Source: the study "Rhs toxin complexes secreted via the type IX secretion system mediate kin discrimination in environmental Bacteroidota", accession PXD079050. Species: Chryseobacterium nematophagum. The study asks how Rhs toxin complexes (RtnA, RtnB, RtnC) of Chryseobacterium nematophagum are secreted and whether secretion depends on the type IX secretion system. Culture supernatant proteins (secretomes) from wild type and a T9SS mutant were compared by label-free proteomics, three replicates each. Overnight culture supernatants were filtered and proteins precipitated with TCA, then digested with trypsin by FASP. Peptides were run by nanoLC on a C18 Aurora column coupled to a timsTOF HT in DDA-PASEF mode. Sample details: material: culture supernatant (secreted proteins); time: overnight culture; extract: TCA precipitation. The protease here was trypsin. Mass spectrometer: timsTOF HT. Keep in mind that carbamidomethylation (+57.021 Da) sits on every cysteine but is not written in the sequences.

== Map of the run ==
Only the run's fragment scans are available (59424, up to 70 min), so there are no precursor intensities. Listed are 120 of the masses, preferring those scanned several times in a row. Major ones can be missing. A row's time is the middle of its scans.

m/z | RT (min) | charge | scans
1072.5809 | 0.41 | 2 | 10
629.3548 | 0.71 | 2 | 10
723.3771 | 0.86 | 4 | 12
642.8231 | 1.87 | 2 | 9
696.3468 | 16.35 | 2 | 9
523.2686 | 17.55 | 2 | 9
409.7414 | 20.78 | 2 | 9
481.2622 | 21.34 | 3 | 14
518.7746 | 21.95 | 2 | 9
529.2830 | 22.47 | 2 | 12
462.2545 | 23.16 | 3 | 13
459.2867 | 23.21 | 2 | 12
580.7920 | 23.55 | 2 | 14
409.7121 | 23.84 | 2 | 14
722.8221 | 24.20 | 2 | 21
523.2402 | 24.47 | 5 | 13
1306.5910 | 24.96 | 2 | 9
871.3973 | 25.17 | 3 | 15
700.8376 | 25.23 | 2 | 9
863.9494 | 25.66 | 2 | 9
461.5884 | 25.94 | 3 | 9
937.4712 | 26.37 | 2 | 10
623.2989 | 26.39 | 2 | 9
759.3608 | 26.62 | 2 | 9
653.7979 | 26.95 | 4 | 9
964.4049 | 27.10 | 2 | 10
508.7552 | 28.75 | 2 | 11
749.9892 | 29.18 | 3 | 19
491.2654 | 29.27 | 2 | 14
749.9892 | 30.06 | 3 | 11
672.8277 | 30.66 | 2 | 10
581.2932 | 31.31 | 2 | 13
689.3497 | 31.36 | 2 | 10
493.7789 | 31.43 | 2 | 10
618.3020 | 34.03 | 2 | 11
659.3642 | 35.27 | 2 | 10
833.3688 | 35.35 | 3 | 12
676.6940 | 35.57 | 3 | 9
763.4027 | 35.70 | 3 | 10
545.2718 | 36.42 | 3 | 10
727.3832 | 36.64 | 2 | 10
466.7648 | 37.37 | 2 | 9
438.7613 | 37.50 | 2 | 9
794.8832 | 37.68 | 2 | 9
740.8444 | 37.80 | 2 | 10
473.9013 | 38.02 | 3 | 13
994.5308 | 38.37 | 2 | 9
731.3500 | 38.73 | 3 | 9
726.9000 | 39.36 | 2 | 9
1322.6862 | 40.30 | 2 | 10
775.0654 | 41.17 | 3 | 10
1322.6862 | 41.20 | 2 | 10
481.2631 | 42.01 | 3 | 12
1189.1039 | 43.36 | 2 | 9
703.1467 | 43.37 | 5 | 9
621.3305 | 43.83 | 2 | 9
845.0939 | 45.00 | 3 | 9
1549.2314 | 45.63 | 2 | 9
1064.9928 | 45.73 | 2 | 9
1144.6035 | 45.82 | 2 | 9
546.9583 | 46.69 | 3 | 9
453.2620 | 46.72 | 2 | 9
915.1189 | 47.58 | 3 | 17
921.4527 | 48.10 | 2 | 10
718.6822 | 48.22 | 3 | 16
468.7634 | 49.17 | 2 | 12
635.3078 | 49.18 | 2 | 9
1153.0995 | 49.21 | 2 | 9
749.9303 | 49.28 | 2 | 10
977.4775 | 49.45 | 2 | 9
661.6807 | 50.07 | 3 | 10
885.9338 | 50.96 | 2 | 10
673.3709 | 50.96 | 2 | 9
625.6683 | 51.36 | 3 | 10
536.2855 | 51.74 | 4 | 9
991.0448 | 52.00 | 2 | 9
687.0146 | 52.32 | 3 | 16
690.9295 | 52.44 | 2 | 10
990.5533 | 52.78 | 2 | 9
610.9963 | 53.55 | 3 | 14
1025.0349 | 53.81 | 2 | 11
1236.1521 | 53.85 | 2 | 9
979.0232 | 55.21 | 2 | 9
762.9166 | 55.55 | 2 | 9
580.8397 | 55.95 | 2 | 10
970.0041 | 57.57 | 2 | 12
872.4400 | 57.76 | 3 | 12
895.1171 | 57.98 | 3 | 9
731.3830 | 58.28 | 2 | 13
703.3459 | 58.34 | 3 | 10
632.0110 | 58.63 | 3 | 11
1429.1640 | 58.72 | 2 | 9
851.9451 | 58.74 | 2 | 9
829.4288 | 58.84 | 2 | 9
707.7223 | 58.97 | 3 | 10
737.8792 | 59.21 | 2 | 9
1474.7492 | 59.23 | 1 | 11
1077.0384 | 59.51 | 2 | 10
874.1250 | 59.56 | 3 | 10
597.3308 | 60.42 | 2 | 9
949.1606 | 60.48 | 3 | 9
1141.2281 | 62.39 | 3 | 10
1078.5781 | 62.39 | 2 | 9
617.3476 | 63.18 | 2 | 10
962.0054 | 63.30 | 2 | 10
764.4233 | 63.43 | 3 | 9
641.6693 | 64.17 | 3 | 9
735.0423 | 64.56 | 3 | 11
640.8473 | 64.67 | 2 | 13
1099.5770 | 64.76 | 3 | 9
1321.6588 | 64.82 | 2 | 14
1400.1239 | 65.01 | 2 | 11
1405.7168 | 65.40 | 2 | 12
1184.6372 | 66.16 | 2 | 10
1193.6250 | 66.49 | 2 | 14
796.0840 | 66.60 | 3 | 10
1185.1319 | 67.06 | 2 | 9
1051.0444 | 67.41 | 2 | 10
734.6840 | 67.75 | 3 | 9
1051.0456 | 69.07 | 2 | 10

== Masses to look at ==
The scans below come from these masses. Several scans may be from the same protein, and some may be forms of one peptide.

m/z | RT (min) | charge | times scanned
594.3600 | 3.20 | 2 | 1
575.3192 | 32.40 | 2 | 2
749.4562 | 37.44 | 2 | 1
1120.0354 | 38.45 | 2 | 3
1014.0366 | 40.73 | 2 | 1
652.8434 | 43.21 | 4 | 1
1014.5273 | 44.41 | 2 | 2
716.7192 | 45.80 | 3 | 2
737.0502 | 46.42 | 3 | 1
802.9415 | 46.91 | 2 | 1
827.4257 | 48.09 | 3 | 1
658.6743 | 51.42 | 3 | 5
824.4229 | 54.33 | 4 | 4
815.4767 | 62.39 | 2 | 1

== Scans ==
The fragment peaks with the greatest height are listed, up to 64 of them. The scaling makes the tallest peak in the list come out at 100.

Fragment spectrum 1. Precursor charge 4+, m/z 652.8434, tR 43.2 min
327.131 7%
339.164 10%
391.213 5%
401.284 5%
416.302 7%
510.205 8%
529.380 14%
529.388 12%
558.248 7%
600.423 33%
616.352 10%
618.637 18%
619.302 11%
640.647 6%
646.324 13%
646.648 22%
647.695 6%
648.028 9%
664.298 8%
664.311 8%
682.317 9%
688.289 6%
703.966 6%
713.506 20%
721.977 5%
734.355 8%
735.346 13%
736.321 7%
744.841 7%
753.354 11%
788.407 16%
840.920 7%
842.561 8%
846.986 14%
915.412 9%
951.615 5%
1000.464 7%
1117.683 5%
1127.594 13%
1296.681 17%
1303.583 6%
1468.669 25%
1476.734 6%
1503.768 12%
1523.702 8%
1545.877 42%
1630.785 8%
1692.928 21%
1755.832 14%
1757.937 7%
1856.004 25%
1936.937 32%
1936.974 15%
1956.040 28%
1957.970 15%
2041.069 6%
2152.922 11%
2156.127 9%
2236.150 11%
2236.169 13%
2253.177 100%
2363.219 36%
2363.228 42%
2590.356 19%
ID: QVQPDNAYFGEKDFQQLAIIRK (near certain, 99%)
Protein: Pantothenate synthetase (panC, A0A3M7L8A6)
Marked peaks:
2253.177 y19
1545.877 y13
2363.219 y20-18
600.423 y5
1856.004 y15
1692.928 y14
713.506 y6
529.380 y4
846.986 y14^2
735.346 b7-18
753.354 b7
2236.150 y19-17
339.164 b3-17
616.352 y10^2
682.317 b6
2156.127 y18
664.311 b6-18
416.302 y3
327.131 int. PDN
736.321 b7-17
2041.069 y17

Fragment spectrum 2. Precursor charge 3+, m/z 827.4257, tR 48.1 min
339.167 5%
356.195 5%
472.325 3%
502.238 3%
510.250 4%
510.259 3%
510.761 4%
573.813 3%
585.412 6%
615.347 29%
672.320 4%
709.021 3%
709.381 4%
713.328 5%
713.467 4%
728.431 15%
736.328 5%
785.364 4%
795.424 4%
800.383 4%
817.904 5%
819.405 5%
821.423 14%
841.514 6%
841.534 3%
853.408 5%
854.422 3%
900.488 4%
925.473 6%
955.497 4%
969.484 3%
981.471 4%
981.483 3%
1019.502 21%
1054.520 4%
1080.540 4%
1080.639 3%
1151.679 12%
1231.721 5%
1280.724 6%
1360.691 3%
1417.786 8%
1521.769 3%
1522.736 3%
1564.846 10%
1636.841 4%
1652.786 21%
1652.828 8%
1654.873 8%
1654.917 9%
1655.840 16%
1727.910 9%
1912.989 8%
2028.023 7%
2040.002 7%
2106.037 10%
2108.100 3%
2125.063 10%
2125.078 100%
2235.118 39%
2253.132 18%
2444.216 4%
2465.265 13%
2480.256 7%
Relative to scan 1, this peptide measures about 128.09 Da lighter. Shifted by that mass: scan 1's y5 to 472.325 (y4 here), y6 to 585.412 (y5 here), y13 to 1417.786 (y12 here), y14 to 1564.846 (y13 here), y15 to 1727.910 (y14 here).
ID: QVQPDNAYFGEKDFQQLAIIR (near certain, 99%)
Protein: Pantothenate synthetase (panC, A0A3M7L8A6)
Marked peaks:
2125.078 y18
2235.118 y19-18
2253.132 y19
821.423 parent-18^3
1564.846 y13
1727.910 y14
1417.786 y12
1912.989 y16
2028.023 y17
2480.256 parent
585.412 y5
1231.721 y10
339.167 b3-17
356.195 b3
736.328 b7-17
1054.520 y18-17^2
713.467 y6
841.534 y7
472.325 y4

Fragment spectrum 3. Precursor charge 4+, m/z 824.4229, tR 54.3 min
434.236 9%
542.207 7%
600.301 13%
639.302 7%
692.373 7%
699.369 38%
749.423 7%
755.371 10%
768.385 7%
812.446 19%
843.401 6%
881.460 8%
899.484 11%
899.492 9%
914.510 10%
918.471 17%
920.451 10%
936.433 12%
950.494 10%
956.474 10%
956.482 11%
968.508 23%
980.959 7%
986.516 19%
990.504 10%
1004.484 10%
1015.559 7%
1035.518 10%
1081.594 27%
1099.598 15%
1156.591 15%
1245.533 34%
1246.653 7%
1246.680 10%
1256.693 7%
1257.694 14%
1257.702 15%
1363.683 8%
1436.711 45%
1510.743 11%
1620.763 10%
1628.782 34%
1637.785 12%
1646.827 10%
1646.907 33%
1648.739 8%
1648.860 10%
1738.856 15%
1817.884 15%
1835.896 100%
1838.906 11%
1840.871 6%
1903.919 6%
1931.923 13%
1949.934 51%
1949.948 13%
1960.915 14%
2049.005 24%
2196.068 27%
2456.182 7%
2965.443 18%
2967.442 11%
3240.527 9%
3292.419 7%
ID: KENDLVISSIFVNPTQFNNVDDLEKYPR (near certain, 99%)
Protein: Pantothenate synthetase (panC, A0A3M7L8A6)
Marked peaks:
1835.896 y15
1949.934 y16
699.369 b6
2196.068 y18
1081.594 b10-18
2049.005 y17
968.508 b9-18
812.446 b7
986.516 b9
1099.598 b10
1817.884 y15-18
1738.856 y14
1931.923 y16-18
600.301 b5
1637.785 y13
899.484 b8
1510.743 y26-17^2
1035.518 y8
1620.763 y13-17
755.371 y12^2
1246.680 b11
692.373 y5

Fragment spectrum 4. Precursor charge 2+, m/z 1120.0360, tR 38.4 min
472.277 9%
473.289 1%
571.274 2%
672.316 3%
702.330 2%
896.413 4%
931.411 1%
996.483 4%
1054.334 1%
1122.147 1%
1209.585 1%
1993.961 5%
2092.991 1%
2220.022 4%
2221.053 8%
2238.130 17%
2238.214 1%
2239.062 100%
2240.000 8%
ID: not identified

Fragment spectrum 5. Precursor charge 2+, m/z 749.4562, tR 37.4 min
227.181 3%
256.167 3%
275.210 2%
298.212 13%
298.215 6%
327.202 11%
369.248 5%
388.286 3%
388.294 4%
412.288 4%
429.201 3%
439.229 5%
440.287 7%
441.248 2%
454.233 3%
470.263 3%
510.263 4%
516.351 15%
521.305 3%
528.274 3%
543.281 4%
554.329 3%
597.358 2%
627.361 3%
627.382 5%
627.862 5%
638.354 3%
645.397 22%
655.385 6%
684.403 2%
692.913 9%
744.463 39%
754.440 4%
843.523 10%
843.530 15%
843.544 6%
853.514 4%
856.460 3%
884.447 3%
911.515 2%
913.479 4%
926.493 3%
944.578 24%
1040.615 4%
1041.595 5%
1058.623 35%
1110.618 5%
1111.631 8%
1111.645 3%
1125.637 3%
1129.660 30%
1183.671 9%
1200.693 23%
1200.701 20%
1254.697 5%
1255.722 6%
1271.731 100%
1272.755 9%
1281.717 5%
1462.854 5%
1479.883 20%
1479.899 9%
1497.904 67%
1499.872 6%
ID: LIAAANTVVEQLKK (near certain, 99%)
Protein: Large ribosomal subunit protein bL9 (rplI, A0A3M7TH05)
Marked peaks:
1271.731 y12
1497.904 parent
744.463 y6
1058.623 y9
1129.660 y10
944.578 y8
1200.693 y11
645.397 y5
843.530 y7
516.351 y4
298.212 b3
327.202 int. IAAA
1183.671 y11-17
692.913 y13^2
440.287 b5
655.385 b7
627.862 y12-17^2
1254.697 y12-17
1110.618 b11
627.382 y5-18
369.248 b4
1041.595 y9-17
754.440 b8
853.514 b9
1040.615 y9-18
388.294 y3
470.263 int. VEQL
638.354 b7-17
521.305 y9-17^2
256.167 int. IAA
1111.645 y10-18
554.329 b6
627.361 y12-18^2
275.210 y2
684.403 y13-17^2

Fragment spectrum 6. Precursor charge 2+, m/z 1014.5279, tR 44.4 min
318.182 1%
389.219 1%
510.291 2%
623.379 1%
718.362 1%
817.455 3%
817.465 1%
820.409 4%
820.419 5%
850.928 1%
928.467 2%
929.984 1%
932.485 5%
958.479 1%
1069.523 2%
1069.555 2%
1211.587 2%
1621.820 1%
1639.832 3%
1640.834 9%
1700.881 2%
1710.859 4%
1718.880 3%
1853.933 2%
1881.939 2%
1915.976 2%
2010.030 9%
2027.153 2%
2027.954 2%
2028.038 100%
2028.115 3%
ID: IGFAPTMGALHN[Deamidated]GHLSLYK (near certain, 99%)
Protein: Pantothenate synthetase (panC, A0A3M7L8A6)
Marked peaks:
2028.038 parent
932.485 y8
820.419 y15^2
1710.859 y16
817.455 y7
1639.832 y15
1718.880 b17
510.291 y4
1069.555 y9
1881.939 b18
1211.587 b12
1853.933 a18
1700.881 b17-18
389.219 b4
718.362 b7
318.182 b3
850.928 b17-18^2
1621.820 y15-18
623.379 y5

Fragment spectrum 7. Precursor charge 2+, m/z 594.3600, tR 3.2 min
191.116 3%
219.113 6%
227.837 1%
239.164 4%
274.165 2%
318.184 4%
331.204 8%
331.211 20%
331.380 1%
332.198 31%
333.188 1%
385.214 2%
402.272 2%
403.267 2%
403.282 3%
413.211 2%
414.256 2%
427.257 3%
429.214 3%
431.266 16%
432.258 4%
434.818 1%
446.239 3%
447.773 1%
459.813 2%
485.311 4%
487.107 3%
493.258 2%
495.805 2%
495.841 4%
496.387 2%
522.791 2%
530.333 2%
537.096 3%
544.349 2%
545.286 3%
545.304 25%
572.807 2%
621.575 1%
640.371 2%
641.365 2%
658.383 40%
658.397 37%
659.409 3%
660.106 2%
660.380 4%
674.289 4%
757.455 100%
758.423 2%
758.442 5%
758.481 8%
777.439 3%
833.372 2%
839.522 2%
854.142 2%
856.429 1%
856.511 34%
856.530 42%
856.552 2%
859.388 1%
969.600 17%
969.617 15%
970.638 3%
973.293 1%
ID: AFIVVIVDGVR (near certain, 99%)
Protein: Pantothenate synthetase (panC, A0A3M7L8A6)
Marked peaks:
757.455 y7
856.530 y8
658.383 y6
332.198 b3
545.304 y5
331.211 y3
431.266 b4
969.617 y9
219.113 b2
485.311 y9^2
429.214 y4-17
427.257 int. VIVD
191.116 a2
446.239 y4
530.333 b5
641.365 y6-17
640.371 y6-18

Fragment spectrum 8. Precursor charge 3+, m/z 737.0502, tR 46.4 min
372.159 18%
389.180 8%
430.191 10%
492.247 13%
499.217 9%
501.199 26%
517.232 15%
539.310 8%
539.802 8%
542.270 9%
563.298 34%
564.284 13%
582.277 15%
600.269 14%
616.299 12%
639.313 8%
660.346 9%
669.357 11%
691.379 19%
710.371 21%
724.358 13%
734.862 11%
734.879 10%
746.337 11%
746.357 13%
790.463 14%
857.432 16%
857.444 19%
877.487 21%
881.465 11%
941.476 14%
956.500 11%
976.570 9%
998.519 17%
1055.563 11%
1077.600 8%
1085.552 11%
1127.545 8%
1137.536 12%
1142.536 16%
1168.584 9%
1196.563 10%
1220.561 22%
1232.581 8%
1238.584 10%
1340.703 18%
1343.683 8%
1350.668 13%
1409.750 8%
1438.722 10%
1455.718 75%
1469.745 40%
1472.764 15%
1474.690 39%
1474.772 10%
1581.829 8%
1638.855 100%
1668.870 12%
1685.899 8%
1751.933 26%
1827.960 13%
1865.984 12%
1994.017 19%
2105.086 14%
ID: DVENLGLEFDTVSVKPGYAR (near certain, 99%)
Protein: Large ribosomal subunit protein bL9 (rplI, A0A3M7TH05)
Marked peaks:
1638.855 y15
563.298 y5
1751.933 y16
877.487 y8
691.379 y6
790.463 y7
724.358 b7-17
1865.984 y17
734.879 y13^2
976.570 y9
1077.600 y10
539.310 y10^2
1581.829 y14

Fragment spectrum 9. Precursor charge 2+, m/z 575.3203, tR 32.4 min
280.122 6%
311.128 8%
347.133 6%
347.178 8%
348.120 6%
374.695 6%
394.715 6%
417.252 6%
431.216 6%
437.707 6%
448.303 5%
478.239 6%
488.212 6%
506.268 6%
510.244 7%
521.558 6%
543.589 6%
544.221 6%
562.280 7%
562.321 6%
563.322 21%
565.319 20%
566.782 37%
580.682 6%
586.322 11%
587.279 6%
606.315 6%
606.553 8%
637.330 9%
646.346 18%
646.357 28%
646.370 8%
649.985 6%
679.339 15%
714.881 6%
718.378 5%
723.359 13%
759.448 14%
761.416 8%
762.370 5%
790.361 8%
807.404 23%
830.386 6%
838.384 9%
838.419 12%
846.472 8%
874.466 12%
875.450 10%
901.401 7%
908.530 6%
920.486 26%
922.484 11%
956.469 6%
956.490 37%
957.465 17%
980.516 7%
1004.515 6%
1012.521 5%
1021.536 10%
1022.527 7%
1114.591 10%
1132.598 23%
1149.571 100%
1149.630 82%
ID: KTLQDFIER (very likely, 90%)
Protein: Pantothenate synthetase (panC, A0A3M7L8A6)
Marked peaks:
1149.630 parent
920.486 y7
807.404 y6
679.339 y5
586.322 b5
1021.536 y8
846.472 b7
417.252 y3
1004.515 y8-17

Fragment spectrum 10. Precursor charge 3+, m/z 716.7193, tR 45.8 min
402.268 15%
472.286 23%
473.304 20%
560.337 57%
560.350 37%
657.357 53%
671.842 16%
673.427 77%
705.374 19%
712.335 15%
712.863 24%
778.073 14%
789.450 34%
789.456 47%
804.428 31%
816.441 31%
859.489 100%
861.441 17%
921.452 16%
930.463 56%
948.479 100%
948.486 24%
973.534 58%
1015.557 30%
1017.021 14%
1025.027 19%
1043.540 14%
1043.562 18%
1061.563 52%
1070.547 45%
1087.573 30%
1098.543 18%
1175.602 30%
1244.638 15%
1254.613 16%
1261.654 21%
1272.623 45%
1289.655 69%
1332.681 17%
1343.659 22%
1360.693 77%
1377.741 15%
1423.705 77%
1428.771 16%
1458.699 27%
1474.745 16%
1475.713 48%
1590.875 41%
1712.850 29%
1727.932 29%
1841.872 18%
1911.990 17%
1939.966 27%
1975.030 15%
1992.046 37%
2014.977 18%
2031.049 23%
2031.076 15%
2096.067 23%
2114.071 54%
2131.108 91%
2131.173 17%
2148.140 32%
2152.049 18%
ID: VGSGDKLFGSINNADLSAALAK (near certain, 99%)
Protein: Large ribosomal subunit protein bL9 (rplI, A0A3M7TH05)
Marked peaks:
859.489 y9
948.479 b10
1360.693 b14
673.427 y7
1289.655 b13
973.534 y10
560.337 y6
930.463 b10-18
657.357 b7
1061.563 b11
1475.713 b15
1070.547 y11-17
1272.623 b13-17
1992.046 y20
2148.140 parent
804.428 b8
1175.602 b12
1087.573 y11
1458.699 b15-17
2031.049 y21-18
1343.659 b14-17
1261.654 a13
473.304 y5
1025.027 y21^2
1043.562 b11-18
861.441 b9
671.842 b14-18^2
1474.745 y15-17
402.268 y4
1975.030 y20-17

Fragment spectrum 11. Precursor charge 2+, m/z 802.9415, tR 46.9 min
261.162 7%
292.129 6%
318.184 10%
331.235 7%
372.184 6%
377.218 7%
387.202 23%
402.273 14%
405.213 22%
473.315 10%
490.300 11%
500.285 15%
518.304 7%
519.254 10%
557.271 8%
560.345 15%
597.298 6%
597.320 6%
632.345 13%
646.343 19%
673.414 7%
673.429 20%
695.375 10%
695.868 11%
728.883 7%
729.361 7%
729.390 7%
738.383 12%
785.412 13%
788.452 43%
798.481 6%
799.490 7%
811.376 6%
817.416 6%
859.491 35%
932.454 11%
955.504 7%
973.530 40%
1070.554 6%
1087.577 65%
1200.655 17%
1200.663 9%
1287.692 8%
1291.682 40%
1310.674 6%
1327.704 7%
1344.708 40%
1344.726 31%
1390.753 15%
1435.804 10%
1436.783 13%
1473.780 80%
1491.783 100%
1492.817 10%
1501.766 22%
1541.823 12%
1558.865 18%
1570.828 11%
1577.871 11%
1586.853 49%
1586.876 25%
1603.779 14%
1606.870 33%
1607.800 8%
Against scan 10, the neutral mass is about 543.27 Da lighter. Shared peaks include scan 10's y4, y5, y6, y7, y9, y10 and y11. Shifted by that mass: that scan's b8 to 261.162 (b2 here), b10 to 405.213 (b4 here), b11 to 518.304 (b5 here), b12 to 632.345 (b6 here), b14 to 817.416 (b8 here).
ID: LFGSINNADLSAALAK (near certain, 99%)
Protein: Large ribosomal subunit protein bL9 (rplI, A0A3M7TH05)
Marked peaks:
1491.783 y15
1473.780 y15-18
1087.577 y11
788.452 y8
973.530 y10
1344.708 y14
859.491 y9
387.202 b4-18
405.213 b4
673.429 y7
1200.655 y12
500.285 b5-18
560.345 y6
402.273 y4
632.345 b6
932.454 b9
318.184 b3
473.315 y5
1287.692 y13
1327.704 y14-17
261.162 b2
955.504 y10-18
729.361 b7-17
518.304 b5
377.218 a4
331.235 y3
1070.554 y11-17
817.416 b8
292.129 int. FGS

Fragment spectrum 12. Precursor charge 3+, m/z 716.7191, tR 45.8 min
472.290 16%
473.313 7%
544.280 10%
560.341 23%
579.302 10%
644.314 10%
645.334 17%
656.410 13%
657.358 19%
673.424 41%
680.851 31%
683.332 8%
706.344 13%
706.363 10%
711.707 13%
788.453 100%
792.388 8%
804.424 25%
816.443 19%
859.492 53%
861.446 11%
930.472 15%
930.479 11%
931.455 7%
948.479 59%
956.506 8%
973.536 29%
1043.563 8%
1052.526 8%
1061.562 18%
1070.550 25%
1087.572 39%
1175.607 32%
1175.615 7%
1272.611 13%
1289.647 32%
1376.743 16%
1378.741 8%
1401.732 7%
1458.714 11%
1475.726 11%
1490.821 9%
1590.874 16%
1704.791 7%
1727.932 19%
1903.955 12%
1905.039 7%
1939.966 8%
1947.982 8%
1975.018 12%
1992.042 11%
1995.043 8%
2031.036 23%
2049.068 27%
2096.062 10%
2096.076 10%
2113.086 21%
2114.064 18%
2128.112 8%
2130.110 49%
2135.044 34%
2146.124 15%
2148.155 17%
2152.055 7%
Same precursor as scan 10 and at about the same time. Recurring here: that scan's b15, y5, y6, y7, y9, y10, y11 and y20.
ID: VGSGDKLFGSINNADLSAALAK (near certain, 99%)
Protein: Large ribosomal subunit protein bL9 (rplI, A0A3M7TH05)
Marked peaks:
788.453 y8
948.479 b10
859.492 y9
673.424 y7
1087.572 y11
1175.607 b12
1289.647 b13
680.851 b14^2
973.536 y10
2049.068 y21
804.424 b8
1070.550 y11-17
560.341 y6
2031.036 y21-18
657.358 b7
1061.562 b11
645.334 b13^2
930.472 b10-18
656.410 y7-17
1272.611 b13-17
1975.018 y20-17
861.446 b9
1458.714 b15-17
1475.726 b15
1992.042 y20
579.302 b12-18^2
544.280 b6
956.506 y10-17
1043.563 b11-18
473.313 y5
931.455 b10-17
1905.039 y19

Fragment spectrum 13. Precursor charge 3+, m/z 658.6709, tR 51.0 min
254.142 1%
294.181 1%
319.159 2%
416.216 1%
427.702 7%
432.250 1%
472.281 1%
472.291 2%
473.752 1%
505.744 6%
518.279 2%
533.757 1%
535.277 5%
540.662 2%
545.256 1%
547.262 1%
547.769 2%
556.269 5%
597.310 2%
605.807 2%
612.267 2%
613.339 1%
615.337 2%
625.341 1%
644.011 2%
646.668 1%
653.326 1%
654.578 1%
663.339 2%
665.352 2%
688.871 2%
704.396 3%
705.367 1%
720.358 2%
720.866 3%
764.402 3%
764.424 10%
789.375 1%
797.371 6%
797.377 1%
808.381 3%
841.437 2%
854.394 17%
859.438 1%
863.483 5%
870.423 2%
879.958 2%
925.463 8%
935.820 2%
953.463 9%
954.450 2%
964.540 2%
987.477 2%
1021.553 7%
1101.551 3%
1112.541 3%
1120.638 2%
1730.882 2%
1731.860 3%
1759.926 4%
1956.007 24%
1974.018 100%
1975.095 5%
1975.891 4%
ID: SRPGHFDGVGTVVEELFK (near certain, 99%)
Protein: Pantothenate synthetase (panC, A0A3M7L8A6)
Marked peaks:
1974.018 parent
854.394 b8
764.424 y6
953.463 b9
925.463 a9
427.702 b8^2
1021.553 y9
797.371 b7
505.744 b10^2
535.277 b5
863.483 y7
556.269 b11^2
1730.882 y16
605.807 b12^2
964.540 y8
547.769 b11-18^2 iso1
665.352 y5
1120.638 y10
547.262 b11-18^2
294.181 y2
432.250 y7^2

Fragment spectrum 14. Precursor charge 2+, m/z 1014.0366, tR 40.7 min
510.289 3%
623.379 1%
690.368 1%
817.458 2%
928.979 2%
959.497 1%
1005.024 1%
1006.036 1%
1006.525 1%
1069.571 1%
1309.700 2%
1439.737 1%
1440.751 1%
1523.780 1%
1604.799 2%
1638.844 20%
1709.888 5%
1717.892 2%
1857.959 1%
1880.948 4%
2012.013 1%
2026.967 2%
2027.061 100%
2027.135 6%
Against scan 6, this peptide measures about 0.98 Da lighter. Shared peaks include scan 6's y4, y5 and y7. Shifted by that mass: that scan's b17 to 1717.892, b18 to 1880.948, y15 to 1638.844, y16 to 1709.888.
ID: IGFAPTMGALHNGHLSLYK (near certain, 99%)
Protein: Pantothenate synthetase (panC, A0A3M7L8A6)
Marked peaks:
2027.061 parent
1638.844 y15
1709.888 y16
1880.948 b18
510.289 y4
1604.799 b16
1717.892 b17
1309.700 y12
817.458 y7
928.979 y17^2
1440.751 y13
623.379 y5
1005.024 parent-18^2
1523.780 y14-18
959.497 b10

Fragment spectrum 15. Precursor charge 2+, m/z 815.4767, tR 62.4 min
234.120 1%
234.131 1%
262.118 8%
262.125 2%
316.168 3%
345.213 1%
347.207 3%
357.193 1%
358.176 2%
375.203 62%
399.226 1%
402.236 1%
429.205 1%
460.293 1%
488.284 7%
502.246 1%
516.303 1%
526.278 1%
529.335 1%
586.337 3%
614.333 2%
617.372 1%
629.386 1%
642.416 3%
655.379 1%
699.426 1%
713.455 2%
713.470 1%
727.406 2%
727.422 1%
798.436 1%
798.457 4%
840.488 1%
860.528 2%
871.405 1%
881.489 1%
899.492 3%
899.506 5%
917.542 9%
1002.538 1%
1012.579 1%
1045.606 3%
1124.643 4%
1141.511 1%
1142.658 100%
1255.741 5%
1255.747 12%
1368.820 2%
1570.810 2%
ID: NFLIPQGFALLATPK (near certain, 99%)
Protein: Large ribosomal subunit protein bL9 (rplI, A0A3M7TH05)
Marked peaks:
1142.658 y11
375.203 b3
917.542 y9
262.118 b2
488.284 b4
1255.741 y12
1124.643 y11-18
347.207 a3
1045.606 y10
642.416 y6
1368.820 y13
713.455 y7
358.176 b3-17
614.333 int. PQGFAL
860.528 y8
399.226 y4-17
529.335 y5
345.213 y3
460.293 a4
357.193 b3-18

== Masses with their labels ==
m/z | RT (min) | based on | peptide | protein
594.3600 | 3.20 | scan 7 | AFIVVIVDGVR | panC
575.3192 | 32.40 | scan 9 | KTLQDFIER | panC
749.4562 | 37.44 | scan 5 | LIAAANTVVEQLKK | rplI
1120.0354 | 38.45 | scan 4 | no label | -
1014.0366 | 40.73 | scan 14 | IGFAPTMGALHNGHLSLYK | panC
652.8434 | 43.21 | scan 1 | QVQPDNAYFGEKDFQQLAIIRK | panC
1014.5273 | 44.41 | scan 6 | IGFAPTMGALHN[Deamidated]GHLSLYK | panC
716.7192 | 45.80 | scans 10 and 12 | VGSGDKLFGSINNADLSAALAK | rplI
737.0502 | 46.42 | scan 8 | DVENLGLEFDTVSVKPGYAR | rplI
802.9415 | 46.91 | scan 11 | LFGSINNADLSAALAK | rplI
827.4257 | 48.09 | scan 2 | QVQPDNAYFGEKDFQQLAIIR | panC
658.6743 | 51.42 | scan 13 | SRPGHFDGVGTVVEELFK | panC
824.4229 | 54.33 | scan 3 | KENDLVISSIFVNPTQFNNVDDLEKYPR | panC
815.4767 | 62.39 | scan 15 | NFLIPQGFALLATPK | rplI

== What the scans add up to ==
- Scans 1, 2, 3, 6, 7, 9, 13 and 14: 7 peptides of Pantothenate synthetase (panC, A0A3M7L8A6). These scans cover residues 8-16, 24-42, 46-73, 122-161 and 264-274 of its 282 residues.
- Scans 5, 8, 10, 11, 12 and 15: 5 peptides of Large ribosomal subunit protein bL9 (rplI, A0A3M7TH05). These scans cover residues 8-42, 61-74 and 83-104 of its 167 residues.